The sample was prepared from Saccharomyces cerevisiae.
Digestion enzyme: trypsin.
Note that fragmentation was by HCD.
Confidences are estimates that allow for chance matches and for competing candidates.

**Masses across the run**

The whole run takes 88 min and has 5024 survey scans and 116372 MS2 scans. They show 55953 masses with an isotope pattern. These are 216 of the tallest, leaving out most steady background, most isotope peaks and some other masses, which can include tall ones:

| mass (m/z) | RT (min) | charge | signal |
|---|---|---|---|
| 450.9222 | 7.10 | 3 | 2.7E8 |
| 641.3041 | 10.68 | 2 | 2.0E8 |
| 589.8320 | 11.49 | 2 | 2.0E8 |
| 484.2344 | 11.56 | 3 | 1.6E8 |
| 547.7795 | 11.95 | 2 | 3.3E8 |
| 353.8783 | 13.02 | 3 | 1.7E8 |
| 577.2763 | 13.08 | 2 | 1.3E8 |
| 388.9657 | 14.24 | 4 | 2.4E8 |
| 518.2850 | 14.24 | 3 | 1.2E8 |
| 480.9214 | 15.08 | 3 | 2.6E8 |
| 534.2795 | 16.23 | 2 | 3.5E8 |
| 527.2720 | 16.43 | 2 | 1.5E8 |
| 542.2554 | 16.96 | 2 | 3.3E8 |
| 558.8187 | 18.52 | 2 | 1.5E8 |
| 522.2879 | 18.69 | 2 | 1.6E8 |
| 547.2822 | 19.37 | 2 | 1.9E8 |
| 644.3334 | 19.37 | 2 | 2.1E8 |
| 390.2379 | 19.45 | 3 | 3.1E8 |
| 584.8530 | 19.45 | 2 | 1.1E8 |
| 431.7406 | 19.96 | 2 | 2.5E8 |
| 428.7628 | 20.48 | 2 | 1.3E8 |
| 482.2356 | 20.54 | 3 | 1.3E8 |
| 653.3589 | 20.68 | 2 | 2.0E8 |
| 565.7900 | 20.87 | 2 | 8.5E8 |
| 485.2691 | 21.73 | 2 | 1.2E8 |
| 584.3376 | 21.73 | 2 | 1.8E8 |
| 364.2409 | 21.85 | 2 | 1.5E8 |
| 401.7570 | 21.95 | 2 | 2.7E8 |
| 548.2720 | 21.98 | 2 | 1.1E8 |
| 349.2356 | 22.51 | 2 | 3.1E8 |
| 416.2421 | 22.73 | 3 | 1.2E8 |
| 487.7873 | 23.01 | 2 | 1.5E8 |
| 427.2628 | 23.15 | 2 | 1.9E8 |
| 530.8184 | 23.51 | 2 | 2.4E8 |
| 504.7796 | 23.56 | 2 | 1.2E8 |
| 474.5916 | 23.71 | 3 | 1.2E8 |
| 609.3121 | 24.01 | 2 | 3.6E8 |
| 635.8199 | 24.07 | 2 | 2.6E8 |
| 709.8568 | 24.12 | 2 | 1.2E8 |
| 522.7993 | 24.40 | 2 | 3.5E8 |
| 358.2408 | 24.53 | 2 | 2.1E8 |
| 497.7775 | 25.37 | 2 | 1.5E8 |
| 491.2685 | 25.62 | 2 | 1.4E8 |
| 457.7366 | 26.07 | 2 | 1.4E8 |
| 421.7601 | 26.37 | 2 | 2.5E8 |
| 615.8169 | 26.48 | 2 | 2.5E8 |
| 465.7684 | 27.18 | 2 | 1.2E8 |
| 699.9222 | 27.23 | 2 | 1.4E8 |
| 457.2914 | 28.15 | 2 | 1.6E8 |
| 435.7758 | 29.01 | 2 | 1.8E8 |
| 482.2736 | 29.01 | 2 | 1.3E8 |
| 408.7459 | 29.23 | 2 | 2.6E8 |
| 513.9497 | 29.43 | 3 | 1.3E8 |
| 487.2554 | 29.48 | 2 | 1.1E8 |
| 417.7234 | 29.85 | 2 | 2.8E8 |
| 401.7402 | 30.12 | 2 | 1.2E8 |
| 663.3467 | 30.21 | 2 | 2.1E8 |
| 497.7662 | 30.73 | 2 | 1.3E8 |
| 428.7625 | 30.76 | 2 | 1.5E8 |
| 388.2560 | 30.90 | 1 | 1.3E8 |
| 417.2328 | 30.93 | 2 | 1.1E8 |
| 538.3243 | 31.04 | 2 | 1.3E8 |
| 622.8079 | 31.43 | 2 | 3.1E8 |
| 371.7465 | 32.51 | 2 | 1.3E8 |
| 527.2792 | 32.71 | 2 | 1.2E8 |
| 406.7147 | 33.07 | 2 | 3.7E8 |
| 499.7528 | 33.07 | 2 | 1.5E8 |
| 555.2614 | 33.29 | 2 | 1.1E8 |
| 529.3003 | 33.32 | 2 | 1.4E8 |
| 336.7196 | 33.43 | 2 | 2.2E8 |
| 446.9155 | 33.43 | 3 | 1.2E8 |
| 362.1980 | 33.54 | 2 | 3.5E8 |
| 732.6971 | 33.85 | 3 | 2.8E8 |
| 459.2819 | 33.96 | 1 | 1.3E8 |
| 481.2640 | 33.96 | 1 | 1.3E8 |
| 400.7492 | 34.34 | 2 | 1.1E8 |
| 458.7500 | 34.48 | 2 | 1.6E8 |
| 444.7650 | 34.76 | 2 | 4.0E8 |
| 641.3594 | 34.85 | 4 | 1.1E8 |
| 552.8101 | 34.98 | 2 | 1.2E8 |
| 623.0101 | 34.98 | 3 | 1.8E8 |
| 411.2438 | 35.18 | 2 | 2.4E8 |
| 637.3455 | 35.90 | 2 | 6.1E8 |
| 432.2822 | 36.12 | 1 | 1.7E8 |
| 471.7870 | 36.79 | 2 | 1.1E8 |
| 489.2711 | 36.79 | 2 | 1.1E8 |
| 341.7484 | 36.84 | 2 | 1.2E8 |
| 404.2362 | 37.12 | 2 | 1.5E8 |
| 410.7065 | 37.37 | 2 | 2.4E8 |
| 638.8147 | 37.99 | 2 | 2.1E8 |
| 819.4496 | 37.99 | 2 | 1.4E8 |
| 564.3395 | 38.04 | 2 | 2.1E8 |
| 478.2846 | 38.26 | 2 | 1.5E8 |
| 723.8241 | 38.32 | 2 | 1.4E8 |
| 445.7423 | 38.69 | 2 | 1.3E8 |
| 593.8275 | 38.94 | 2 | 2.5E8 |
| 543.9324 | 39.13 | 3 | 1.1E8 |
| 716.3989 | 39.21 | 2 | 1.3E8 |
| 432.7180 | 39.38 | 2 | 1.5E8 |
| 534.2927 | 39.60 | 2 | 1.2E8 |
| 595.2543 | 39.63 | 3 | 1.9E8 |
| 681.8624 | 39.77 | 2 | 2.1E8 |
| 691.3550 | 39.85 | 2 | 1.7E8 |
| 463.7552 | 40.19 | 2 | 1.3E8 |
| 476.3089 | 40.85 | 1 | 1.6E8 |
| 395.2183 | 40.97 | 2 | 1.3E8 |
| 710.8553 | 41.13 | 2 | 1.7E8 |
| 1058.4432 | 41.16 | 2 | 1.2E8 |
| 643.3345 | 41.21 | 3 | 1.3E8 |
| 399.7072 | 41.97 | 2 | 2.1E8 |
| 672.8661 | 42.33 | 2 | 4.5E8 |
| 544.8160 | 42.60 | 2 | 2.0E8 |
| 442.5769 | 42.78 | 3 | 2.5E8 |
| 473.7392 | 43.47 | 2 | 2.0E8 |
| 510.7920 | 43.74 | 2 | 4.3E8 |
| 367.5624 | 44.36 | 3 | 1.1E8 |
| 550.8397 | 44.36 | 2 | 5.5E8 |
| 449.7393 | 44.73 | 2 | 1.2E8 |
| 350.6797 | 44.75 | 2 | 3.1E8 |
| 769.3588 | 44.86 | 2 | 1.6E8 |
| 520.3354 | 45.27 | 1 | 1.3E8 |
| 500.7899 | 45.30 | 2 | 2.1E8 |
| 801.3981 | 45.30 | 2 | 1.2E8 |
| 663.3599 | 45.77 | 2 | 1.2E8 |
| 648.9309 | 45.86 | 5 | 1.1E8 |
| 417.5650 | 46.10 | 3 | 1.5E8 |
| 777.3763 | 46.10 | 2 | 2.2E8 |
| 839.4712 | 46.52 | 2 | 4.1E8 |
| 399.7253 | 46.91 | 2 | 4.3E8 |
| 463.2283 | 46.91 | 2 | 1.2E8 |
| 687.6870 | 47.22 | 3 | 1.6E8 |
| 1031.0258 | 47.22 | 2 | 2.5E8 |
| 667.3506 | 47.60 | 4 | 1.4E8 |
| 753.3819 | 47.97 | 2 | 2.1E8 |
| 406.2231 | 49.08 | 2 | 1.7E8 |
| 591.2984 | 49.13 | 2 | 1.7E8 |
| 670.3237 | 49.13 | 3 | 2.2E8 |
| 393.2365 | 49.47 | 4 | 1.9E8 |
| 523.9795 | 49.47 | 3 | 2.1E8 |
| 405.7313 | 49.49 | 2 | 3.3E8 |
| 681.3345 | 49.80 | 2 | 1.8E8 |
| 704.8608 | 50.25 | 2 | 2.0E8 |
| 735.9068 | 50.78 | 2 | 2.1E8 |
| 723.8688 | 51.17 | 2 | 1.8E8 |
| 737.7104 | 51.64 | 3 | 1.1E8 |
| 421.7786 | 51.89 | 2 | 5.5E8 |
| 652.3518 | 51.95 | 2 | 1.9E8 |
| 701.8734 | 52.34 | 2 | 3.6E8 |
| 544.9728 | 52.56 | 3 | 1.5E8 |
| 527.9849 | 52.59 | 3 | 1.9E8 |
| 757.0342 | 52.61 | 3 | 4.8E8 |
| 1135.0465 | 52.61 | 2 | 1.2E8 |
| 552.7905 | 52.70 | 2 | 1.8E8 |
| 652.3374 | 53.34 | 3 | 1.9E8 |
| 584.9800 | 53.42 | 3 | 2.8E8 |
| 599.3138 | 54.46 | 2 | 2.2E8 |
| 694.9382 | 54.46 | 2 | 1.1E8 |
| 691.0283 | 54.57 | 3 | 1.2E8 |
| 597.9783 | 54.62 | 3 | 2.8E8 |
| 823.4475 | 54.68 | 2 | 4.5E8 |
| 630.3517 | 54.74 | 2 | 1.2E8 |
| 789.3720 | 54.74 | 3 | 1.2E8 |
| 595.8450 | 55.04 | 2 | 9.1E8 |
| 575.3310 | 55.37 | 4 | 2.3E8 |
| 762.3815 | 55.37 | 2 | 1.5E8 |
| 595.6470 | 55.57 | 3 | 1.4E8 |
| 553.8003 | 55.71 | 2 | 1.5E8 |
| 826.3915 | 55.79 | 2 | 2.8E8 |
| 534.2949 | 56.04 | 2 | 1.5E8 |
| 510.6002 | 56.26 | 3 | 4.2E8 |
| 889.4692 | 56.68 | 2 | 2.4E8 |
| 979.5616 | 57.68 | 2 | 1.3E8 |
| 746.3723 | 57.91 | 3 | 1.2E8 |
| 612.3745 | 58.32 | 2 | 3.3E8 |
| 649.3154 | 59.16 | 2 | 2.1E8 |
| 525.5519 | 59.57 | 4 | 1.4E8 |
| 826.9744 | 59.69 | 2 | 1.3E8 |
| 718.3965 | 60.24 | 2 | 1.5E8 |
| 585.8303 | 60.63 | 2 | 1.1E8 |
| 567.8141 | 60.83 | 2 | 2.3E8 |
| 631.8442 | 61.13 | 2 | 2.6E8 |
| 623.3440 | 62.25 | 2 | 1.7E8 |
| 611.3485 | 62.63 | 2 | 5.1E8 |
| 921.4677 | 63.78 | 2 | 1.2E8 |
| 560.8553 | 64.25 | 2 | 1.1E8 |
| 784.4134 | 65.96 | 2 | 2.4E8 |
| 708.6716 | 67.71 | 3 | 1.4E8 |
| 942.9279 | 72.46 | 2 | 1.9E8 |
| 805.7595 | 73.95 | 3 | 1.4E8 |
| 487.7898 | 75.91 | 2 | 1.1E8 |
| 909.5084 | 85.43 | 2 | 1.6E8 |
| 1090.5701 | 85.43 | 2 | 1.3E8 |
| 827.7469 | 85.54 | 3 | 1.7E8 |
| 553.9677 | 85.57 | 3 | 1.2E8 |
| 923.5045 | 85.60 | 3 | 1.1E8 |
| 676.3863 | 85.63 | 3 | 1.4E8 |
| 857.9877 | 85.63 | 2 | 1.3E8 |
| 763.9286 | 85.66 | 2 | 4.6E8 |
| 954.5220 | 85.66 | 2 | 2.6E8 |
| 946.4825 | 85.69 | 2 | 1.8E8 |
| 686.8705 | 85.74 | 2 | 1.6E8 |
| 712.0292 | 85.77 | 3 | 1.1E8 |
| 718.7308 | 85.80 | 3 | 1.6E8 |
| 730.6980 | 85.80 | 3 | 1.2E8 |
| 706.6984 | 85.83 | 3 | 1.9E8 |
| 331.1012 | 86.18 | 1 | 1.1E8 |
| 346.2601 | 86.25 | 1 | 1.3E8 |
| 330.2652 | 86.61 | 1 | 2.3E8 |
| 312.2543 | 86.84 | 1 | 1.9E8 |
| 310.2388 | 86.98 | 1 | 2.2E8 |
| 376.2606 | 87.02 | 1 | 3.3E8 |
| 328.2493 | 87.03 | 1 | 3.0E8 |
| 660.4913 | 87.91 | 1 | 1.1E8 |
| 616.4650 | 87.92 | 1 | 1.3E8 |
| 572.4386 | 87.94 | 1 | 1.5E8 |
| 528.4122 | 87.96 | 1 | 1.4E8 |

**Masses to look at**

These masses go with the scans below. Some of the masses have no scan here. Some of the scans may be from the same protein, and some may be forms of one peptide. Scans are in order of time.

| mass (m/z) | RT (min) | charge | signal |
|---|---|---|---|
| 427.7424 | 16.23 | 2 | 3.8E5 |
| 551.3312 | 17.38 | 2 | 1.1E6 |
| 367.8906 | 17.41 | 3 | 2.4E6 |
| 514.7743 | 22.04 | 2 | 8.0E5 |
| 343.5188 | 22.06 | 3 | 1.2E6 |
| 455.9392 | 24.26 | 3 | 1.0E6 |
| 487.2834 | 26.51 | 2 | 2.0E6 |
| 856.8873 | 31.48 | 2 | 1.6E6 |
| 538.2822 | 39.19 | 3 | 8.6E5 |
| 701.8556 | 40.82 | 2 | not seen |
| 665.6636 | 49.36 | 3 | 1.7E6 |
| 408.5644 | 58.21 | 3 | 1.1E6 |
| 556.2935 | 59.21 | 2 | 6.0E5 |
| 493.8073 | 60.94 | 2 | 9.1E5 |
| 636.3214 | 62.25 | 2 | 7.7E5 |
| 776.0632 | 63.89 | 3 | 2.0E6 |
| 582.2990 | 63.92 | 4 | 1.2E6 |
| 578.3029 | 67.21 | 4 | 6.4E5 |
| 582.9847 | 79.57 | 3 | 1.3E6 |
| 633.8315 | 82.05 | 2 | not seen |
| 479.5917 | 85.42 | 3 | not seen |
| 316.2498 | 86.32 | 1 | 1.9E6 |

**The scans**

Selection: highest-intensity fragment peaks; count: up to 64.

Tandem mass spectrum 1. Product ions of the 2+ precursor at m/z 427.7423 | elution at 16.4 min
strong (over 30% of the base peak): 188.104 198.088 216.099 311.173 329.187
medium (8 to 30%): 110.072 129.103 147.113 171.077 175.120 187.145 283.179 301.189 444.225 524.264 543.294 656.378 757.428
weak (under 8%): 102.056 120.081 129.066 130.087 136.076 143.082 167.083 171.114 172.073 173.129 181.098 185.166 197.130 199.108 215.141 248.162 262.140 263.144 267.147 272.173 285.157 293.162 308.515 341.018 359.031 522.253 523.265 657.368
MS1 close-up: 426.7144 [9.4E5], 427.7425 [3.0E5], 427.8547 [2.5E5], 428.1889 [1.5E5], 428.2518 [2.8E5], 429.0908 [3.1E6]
Matched peaks:
171.114 → a2
175.120 → y1
181.098 → b2-H2O
199.108 → b2
272.173 → y2
444.225 → y4
543.294 → y5
656.378 → y6
757.428 → y7
Best candidate: PTLVN[+0.9840]GPR, 95%
Protein: Fructose-1,6-bisphosphatase (FBP1, P09201)

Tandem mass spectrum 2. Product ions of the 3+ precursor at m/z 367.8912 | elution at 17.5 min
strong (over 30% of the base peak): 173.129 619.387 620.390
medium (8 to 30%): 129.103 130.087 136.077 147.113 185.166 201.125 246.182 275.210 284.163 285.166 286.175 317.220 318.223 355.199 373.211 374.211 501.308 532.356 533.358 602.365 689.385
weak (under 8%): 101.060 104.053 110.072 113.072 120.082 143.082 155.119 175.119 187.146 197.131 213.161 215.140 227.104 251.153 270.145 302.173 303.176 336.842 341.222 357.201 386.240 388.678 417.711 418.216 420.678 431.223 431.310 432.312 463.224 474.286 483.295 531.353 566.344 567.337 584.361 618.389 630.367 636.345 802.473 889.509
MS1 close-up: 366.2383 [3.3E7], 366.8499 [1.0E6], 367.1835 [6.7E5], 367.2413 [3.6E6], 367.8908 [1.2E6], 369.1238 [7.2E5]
Matched peaks:
129.103 → y1-H2O
130.087 → y1-NH3
147.113 → y1
185.166 → a2
213.161 → b2
251.153 → y4(2+)
275.210 → y2
284.163 → int(LST-H2O)
302.173 → int(LST)
355.199 → int(PEK)
386.240 → y3-H2O
483.295 → y4-H2O
501.308 → y4
602.365 → y5
689.385 → y6
802.473 → y7
889.509 → y8
Best candidate: VLSLSTPEKK, 99%
Protein: Tryptophan--tRNA ligase, mitochondrial (MSW1, P04803)

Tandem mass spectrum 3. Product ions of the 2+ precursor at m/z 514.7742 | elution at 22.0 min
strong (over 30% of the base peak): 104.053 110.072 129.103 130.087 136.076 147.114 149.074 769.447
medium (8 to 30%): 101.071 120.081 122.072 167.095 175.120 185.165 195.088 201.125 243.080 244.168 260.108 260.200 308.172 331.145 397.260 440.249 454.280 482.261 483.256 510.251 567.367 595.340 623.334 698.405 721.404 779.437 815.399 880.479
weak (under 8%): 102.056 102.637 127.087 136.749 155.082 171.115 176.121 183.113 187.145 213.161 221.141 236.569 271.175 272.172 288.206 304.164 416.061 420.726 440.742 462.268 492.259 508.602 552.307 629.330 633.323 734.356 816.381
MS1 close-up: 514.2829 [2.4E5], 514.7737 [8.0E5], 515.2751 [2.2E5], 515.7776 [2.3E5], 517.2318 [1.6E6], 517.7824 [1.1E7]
Matched peaks:
101.071 → Q immonium
104.053 → M immonium
110.072 → H immonium
129.103 → y1-H2O
130.087 → y1-NH3
147.114 → y1
167.095 → int(GH-CO)
171.115 → int(IG)
195.088 → int(GH)
243.080 → b2-NH3
260.108 → b2
260.200 → y2
308.172 → int(IGH)
331.145 → b3
397.260 → y3
440.742 → y8-NH3(2+)
454.280 → y4
567.367 → y5
698.405 → y6
769.447 → y7
880.479 → y8-NH3
Best candidate: MQAMIGHLK, 99%
Protein: Flavohemoprotein (YHB1, P39676)

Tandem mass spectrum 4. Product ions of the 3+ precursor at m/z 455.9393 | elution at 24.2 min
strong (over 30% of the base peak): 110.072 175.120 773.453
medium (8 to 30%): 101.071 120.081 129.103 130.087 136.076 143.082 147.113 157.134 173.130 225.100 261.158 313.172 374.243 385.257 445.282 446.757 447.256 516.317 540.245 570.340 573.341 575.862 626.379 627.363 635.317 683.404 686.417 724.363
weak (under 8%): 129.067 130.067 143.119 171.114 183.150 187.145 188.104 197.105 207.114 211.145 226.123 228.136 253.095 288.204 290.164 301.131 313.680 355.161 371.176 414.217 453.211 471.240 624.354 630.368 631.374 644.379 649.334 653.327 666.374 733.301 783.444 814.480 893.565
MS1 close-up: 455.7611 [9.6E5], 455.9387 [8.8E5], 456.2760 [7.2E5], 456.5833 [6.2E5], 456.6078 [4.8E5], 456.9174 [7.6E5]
Matched peaks:
175.120 → y1
188.104 → a2
288.204 → y2
385.257 → y3
446.757 → b8-H2O(2+)
570.340 → y5
575.862 → y10(2+)
626.379 → y11(2+)
683.404 → p(2+)
893.565 → y8
Best candidate: NTTRPIINAPIR, 99%
Protein: Putative COX1/OXI3 intron 1 protein (AI1, P03875)
Another precursor seems to contribute: SLDHSIAQAAINK/3 at m/z 456.58, with y1 147.113, y2 261.158, y3 374.243, y4 445.282, b4 453.211, y5 516.317, b5 540.245, y6 644.379, b6 653.327, b7 724.363

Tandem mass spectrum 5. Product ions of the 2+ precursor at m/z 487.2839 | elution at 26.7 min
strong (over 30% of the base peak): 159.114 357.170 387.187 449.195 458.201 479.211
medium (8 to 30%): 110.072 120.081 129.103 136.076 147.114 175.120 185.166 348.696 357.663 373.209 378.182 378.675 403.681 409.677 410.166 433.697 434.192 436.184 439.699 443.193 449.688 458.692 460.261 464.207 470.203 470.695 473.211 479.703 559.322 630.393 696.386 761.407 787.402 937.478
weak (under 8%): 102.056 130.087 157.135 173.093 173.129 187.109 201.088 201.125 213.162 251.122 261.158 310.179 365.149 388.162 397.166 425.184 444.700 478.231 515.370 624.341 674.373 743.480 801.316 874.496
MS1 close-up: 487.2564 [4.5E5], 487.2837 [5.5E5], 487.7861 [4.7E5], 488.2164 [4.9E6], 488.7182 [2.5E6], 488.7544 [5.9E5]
Against scan 2, the neutral mass is about 128.10 Da lighter. Recurring here: scan 2's b2 and y1. Shifted by that mass: that scan's y4 to 373.209 (y3 here), y7 to 674.373 (y6 here), y8 to 761.407 (y7 here).
Matched peaks:
102.056 → E immonium
129.103 → y1-H2O
130.087 → y1-NH3
147.114 → y1
185.166 → a2
213.162 → b2
373.209 → y3
674.373 → y6
761.407 → y7
874.496 → y8
Best candidate: VLSLSTPEK, 90%
Protein: Tryptophan--tRNA ligase, mitochondrial (MSW1, P04803)

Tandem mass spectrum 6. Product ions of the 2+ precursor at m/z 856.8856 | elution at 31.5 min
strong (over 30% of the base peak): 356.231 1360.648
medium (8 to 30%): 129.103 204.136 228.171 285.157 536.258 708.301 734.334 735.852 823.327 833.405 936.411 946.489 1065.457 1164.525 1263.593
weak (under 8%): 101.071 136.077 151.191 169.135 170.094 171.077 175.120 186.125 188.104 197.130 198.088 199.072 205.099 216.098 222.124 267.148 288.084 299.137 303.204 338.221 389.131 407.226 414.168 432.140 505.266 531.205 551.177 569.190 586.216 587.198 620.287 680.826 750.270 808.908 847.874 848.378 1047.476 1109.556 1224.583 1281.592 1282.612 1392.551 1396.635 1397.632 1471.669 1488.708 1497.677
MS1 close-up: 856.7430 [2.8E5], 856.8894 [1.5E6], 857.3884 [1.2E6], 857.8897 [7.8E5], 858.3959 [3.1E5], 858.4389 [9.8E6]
Matched peaks:
101.071 → a1
129.103 → y1-H2O
136.077 → Y immonium
186.125 → y2-H2O
188.104 → a2
198.088 → b2-H2O
199.072 → b2-NH3
204.136 → y2
216.098 → b2
288.084 → int(N[+0.9840]GD)
299.137 → b3-H2O
303.204 → y3
389.131 → int(TN[+0.9840]GD)
414.168 → b4-H2O
432.140 → int(NDSD)
505.266 → y5
586.216 → b6-H2O
587.198 → b6-NH3
620.287 → y6
734.334 → y7
750.270 → b7-NH3
833.405 → y8
847.874 → p-H2O(2+)
848.378 → p-NH3(2+)
946.489 → y9
1109.556 → y10
1224.583 → y11
1263.593 → y12-H2O
1281.592 → y12
1392.551 → b13-H2O
1396.635 → y13
1397.632 → y13+i
1497.677 → y14
Best candidate: QSTN[+0.9840]GDYLVNDSDVGK, 99%
Protein: Tryptophan--tRNA ligase, mitochondrial (MSW1, P04803)

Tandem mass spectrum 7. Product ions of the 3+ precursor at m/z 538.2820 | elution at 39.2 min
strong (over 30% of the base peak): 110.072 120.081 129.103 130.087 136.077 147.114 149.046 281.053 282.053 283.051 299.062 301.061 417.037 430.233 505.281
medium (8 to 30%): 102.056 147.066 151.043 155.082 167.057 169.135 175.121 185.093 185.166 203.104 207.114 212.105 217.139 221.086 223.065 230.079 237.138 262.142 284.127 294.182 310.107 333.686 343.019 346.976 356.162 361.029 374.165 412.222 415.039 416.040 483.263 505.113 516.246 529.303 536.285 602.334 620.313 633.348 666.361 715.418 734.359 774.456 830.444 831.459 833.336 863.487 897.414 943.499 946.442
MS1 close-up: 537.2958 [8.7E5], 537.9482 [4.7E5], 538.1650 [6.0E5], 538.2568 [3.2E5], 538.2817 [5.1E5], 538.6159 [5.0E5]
Matched peaks:
120.081 → F immonium
129.103 → y1-H2O
130.087 → y1-NH3
136.077 → Y immonium
147.114 → y1
294.182 → y2
505.281 → y4
602.334 → b6
620.313 → y5
715.418 → b7
734.359 → y6
897.414 → y7
Best candidate: AKGPTFIYNDPNFK with an M+1 precursor, 98%
Protein: Putative COX1/OXI3 intron 1 protein (AI1, P03875)

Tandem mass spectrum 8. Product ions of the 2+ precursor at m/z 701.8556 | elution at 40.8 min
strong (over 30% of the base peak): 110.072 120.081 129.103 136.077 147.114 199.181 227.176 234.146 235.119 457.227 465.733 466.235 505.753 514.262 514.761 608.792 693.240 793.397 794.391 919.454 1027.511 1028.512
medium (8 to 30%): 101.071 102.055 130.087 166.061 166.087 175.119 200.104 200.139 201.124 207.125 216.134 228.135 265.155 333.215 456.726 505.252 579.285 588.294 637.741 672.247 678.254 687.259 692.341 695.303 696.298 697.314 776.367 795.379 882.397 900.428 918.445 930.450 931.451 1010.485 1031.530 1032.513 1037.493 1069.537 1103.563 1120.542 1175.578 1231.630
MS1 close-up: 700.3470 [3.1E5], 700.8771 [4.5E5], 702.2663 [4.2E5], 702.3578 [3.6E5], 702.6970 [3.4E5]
Matched peaks:
102.055 → E immonium
110.072 → H immonium
120.081 → F immonium
166.087 → y1
200.139 → a2
228.135 → b2
265.155 → y2
579.285 → y11-H2O(2+)
588.294 → y11(2+)
1037.493 → b10
1120.542 → b11-H2O
1175.578 → y11
Best candidate: LNSEALHSNATVF, 40%; else another sequence or form, 60%
Protein: Tryptophan--tRNA ligase, mitochondrial (MSW1, P04803), if the peptide is right

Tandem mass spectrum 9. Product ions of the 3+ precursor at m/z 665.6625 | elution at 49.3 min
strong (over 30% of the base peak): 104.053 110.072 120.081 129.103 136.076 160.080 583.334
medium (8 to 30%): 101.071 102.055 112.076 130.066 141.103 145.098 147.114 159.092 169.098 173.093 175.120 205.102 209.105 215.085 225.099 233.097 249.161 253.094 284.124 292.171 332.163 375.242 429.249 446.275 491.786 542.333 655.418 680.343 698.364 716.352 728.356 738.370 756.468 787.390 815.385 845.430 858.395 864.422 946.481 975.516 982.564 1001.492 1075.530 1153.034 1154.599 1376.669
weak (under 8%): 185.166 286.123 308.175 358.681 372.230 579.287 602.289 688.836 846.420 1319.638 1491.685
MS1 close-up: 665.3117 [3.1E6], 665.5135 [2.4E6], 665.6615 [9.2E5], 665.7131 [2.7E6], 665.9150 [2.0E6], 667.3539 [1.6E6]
Matched peaks:
102.055 → E immonium
104.053 → M immonium
110.072 → H immonium
136.076 → Y immonium
175.120 → y1
249.161 → a2
738.370 → y13(2+)
846.420 → y8-H2O
864.422 → y8
1001.492 → y9
Best candidate: YINEPTYLHSVVESGMR, 90%
Protein: Tryptophan--tRNA ligase, mitochondrial (MSW1, P04803)

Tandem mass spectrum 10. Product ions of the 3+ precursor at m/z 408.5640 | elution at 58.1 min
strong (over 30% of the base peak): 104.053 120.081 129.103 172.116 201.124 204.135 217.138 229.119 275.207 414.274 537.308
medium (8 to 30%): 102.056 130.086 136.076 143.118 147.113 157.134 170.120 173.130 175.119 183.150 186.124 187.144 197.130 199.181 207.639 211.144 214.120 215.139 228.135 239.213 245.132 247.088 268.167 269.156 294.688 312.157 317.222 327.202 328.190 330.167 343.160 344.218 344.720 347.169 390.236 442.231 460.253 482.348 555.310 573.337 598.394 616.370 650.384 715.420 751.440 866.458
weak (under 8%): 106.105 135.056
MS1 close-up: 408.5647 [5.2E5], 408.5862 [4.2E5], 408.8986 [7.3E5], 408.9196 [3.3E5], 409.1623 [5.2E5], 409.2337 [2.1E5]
Matched peaks:
104.053 → M immonium
120.081 → F immonium
129.103 → y1-H2O
130.086 → y1-NH3
147.113 → y1
217.138 → a2
245.132 → b2
269.156 → y4(2+)
275.207 → y2
312.157 → int(LDT-H2O)
330.167 → int(LDT)
390.236 → y3
537.308 → y4
650.384 → y5
751.440 → y6
866.458 → y7
Best candidate: MILDTIFDKK, 99%
Protein: Putative COX1/OXI3 intron 1 protein (AI1, P03875)

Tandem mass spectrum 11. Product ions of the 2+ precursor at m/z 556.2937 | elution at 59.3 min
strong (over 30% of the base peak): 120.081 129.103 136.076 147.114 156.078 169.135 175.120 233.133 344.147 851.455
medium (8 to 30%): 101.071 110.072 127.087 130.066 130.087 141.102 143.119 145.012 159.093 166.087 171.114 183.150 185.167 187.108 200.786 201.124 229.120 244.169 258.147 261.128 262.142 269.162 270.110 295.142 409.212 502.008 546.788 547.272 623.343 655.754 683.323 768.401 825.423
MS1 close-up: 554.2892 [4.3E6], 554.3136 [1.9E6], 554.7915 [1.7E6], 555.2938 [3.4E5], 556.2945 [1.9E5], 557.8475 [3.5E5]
Matched peaks:
120.081 → F immonium
129.103 → y1-H2O
130.087 → y1-NH3
147.114 → y1
233.133 → a2
261.128 → b2
262.142 → y2
409.212 → y3
623.343 → y5
851.455 → y7
Best candidate: M[+15.9949]ILDTIFDK, 99%
Protein: Putative COX1/OXI3 intron 1 protein (AI1, P03875)

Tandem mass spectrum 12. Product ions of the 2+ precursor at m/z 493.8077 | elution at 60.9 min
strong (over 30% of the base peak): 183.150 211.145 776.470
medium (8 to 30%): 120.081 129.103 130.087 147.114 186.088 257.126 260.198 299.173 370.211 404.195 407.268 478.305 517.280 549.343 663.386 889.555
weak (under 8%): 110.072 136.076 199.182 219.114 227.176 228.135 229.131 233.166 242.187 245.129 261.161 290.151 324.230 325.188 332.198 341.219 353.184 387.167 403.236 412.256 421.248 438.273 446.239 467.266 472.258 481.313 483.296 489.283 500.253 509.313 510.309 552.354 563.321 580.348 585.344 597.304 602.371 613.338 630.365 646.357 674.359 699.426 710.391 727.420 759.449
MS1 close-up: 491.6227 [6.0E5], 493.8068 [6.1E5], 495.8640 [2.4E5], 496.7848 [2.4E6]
Matched peaks:
120.081 → F immonium
129.103 → y1-H2O
130.087 → y1-NH3
147.114 → y1
183.150 → a2
186.088 → int(NA)
199.182 → int(LI-CO)
211.145 → b2
219.114 → int(AF)
227.176 → int(LI)
228.135 → int(IN)
233.166 → int(FL-CO)
242.187 → y2-H2O
257.126 → int(NAA)
260.198 → y2
261.161 → int(FL)
290.151 → int(AAF)
299.173 → int(INA)
324.230 → b3
332.198 → y6(2+)
341.219 → int(LIN)
370.211 → int(INAA)
403.236 → int(AAFL)
404.195 → int(NAAF)
407.268 → y3
412.256 → int(LINA)
421.248 → b4-NH3
438.273 → b4
478.305 → y4
481.313 → a5
509.313 → b5
549.343 → y5
552.354 → a6
563.321 → b6-NH3
580.348 → b6
646.357 → y6-NH3
663.386 → y6
699.426 → a7
710.391 → b7-NH3
727.420 → b7
759.449 → y7-NH3
776.470 → y7
889.555 → y8
Best candidate: PLINAAFLK, 99%
Protein: Flavohemoprotein (YHB1, P39676)

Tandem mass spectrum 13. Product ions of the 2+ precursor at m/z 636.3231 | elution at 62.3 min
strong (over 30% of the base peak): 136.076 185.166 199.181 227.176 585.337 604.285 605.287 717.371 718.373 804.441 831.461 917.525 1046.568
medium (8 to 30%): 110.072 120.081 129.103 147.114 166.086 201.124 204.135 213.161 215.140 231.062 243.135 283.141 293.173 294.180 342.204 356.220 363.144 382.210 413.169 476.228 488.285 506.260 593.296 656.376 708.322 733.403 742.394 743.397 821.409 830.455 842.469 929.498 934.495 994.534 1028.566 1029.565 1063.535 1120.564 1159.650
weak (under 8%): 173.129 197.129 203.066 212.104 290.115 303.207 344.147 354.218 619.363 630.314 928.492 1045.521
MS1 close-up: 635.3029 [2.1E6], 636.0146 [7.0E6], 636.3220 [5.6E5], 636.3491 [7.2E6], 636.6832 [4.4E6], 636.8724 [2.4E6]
Matched peaks:
110.072 → H immonium
129.103 → y1-H2O
147.114 → y1
203.066 → a2
231.062 → b2
344.147 → b3
413.169 → b4-H2O
742.394 → y6
928.492 → y8
Best candidate: DDLSVLMDHVK, 35%; else another sequence or form, 65%
Protein: Flavohemoprotein (YHB1, P39676), if the peptide is right

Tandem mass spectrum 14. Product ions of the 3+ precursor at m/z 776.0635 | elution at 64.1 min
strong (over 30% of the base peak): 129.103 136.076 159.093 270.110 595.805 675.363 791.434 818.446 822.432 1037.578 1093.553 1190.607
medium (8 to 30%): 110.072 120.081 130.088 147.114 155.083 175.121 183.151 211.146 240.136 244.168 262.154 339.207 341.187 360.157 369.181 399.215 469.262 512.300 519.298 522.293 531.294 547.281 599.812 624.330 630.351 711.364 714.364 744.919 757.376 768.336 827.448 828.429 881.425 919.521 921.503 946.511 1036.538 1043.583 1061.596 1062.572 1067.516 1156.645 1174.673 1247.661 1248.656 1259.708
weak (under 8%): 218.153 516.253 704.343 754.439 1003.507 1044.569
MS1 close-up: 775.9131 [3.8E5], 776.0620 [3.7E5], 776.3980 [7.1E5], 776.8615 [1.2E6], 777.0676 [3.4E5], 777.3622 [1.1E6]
Matched peaks:
120.081 → F immonium
129.103 → y1-H2O
130.088 → y1-NH3
136.076 → Y immonium
147.114 → y1
159.093 → W immonium
218.153 → y2
469.262 → int(PGWK)
630.351 → y11(2+)
704.343 → b11(2+)
714.364 → y12-H2O(2+)
768.336 → b6
791.434 → y7
881.425 → b7
919.521 → y8
1003.507 → b8-CH4SO
1067.516 → b8
1259.708 → y11
Best candidate: KM[+15.9949]YEEALWPGWKPFDITAK, 90%
Protein: Flavohemoprotein (YHB1, P39676)

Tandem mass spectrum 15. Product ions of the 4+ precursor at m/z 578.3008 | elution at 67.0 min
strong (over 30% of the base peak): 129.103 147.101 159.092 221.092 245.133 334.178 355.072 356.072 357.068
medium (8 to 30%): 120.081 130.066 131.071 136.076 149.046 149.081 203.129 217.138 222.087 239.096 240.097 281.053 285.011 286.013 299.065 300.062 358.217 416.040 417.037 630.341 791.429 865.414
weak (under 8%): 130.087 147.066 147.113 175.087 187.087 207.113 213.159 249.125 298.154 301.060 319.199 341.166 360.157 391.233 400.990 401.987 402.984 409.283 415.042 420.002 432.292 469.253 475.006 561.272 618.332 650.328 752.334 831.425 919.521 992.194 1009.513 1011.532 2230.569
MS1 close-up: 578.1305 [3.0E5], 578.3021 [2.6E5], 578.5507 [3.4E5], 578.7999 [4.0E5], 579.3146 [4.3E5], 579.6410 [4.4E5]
Relative to scan 14, the neutral mass is about 15.99 Da lighter. Shared peaks include that scan's y1, y7, y8 and y11(2+). Shifted by that mass: scan 14's b6 to 752.334, b7 to 865.414.
Matched peaks:
120.081 → F immonium
129.103 → y1-H2O
130.087 → y1-NH3
136.076 → Y immonium
147.113 → y1
159.092 → W immonium
319.199 → y3
360.157 → int(PFD)
469.253 → int(PGWK)
630.341 → y11(2+)
752.334 → b6
791.429 → y7
865.414 → b7
919.521 → y8
Best candidate: KMYEEALWPGWKPFDITAK, 90%
Protein: Flavohemoprotein (YHB1, P39676)

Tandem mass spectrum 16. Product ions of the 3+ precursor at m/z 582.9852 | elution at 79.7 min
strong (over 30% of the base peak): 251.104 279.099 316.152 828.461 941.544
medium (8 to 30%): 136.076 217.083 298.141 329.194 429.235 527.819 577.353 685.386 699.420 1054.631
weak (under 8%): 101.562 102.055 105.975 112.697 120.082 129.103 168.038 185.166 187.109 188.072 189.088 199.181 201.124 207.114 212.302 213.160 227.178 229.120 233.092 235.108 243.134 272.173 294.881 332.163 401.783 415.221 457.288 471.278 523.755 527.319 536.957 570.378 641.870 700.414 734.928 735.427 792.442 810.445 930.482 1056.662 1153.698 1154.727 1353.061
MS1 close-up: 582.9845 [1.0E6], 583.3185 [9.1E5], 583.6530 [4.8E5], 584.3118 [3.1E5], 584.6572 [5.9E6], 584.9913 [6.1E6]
Matched peaks:
102.055 → E immonium
136.076 → Y immonium
185.166 → int(VI-CO)
187.109 → int(VS)
189.088 → int(SE-CO)
199.181 → int(II-CO)
201.124 → int(EV-CO)
213.160 → int(VI)
217.083 → int(SE)
227.178 → int(II)
229.120 → int(EV)
243.134 → int(IE)
251.104 → a2
272.173 → y2
279.099 → b2
298.141 → int(VSE-H2O)
316.152 → int(VSE)
329.194 → y3
415.221 → int(VSEV)
429.235 → int(SEVI)
457.288 → y4
471.278 → y8(2+)
527.819 → y9(2+)
570.378 → y5
577.353 → y10(2+)
641.870 → y11(2+)
685.386 → y12(2+)
699.420 → y6
734.928 → y13(2+)
735.427 → y13(2+)+i
810.445 → y7-H2O
828.461 → y7
941.544 → y8
1054.631 → y9
1153.698 → y10
Best candidate: DYVSEVIIEELKGPR, 99%
Protein: Tryptophan--tRNA ligase, mitochondrial (MSW1, P04803)

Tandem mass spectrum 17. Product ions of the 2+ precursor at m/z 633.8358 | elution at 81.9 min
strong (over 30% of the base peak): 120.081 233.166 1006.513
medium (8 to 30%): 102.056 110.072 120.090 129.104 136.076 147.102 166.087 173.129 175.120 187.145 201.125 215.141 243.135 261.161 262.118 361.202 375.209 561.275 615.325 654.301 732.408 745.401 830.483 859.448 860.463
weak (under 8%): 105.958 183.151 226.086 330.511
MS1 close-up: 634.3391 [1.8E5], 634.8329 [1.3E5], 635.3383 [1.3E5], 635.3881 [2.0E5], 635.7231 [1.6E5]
Matched peaks: no ion series assigned
Best candidate: none found

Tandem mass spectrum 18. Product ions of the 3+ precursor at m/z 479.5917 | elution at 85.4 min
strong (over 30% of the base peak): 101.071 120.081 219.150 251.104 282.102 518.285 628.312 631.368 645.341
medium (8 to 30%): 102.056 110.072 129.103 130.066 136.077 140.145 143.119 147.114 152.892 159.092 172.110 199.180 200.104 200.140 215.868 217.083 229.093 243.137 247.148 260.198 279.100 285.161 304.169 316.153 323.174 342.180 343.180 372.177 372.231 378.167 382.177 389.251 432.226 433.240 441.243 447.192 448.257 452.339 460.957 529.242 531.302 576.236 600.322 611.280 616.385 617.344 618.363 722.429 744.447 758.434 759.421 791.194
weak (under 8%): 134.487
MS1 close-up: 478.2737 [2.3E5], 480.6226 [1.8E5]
Relative to scan 16, the neutral mass is about 310.18 Da lighter. Shared peaks include that scan's b2. Shifted by that mass: scan 16's y5 to 260.198 (y2 here), y7 to 518.285 (y4 here), y8 to 631.368 (y5 here), y9 to 744.447 (y6 here).
Matched peaks:
102.056 → E immonium
129.103 → y1-H2O
136.077 → Y immonium
147.114 → y1
251.104 → a2
260.198 → y2
279.100 → b2
378.167 → b3
447.192 → b4-H2O
518.285 → y4
576.236 → b5-H2O
631.368 → y5
744.447 → y6
Best candidate: DYVSEVIIEELK, 99%
Protein: Tryptophan--tRNA ligase, mitochondrial (MSW1, P04803)

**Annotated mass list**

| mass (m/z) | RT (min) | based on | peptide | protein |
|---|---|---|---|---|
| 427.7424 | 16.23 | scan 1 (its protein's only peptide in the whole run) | PTLVN[+0.9840]GPR | FBP1 (rests on one peptide) |
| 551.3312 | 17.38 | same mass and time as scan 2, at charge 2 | VLSLSTPEKK | MSW1 |
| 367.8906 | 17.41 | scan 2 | VLSLSTPEKK | MSW1 |
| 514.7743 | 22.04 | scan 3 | MQAMIGHLK | YHB1 |
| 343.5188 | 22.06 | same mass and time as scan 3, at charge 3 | MQAMIGHLK | YHB1 |
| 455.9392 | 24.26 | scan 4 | NTTRPIINAPIR | AI1 |
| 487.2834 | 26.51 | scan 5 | VLSLSTPEK | MSW1 |
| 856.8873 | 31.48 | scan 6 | QSTN[+0.9840]GDYLVNDSDVGK | MSW1 |
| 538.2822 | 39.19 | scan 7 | AKGPTFIYNDPNFK with an M+1 precursor | AI1 |
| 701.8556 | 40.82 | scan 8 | LNSEALHSNATVF (only a guess) | MSW1, if the peptide is right |
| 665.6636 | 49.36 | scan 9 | YINEPTYLHSVVESGMR | MSW1 |
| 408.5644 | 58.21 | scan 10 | MILDTIFDKK | AI1 |
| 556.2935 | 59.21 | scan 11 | M[+15.9949]ILDTIFDK | AI1 |
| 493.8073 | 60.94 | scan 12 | PLINAAFLK | YHB1 |
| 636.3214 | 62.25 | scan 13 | DDLSVLMDHVK (only a guess) | YHB1, if the peptide is right |
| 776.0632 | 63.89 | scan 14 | KM[+15.9949]YEEALWPGWKPFDITAK | YHB1 |
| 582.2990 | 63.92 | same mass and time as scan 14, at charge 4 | KM[+15.9949]YEEALWPGWKPFDITAK | YHB1 |
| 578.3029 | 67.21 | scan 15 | KMYEEALWPGWKPFDITAK | YHB1 |
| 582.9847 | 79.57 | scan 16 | DYVSEVIIEELKGPR | MSW1 |
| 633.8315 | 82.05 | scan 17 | unlabelled | - |
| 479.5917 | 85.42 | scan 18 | DYVSEVIIEELK | MSW1 |
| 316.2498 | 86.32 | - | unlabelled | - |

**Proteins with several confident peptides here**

- Scans 2, 5, 6, 9, 16 and 18: 6 peptides of Tryptophan--tRNA ligase, mitochondrial (MSW1, P04803). These scans cover residues 154-169, 235-244, 324-338 and 344-360 of its 379 residues. Scan 8 may belong here too.
- Scans 3, 12, 14 and 15: 3 peptides of Flavohemoprotein (YHB1, P39676). These scans cover residues 139-157, 342-350 and 368-376 of its 399 residues. Scan 13 may belong here too.
- Scans 4, 7, 10 and 11: 4 peptides of Putative COX1/OXI3 intron 1 protein (AI1, P03875). These scans cover residues 341-350, 502-515 and 601-612 of its 834 residues.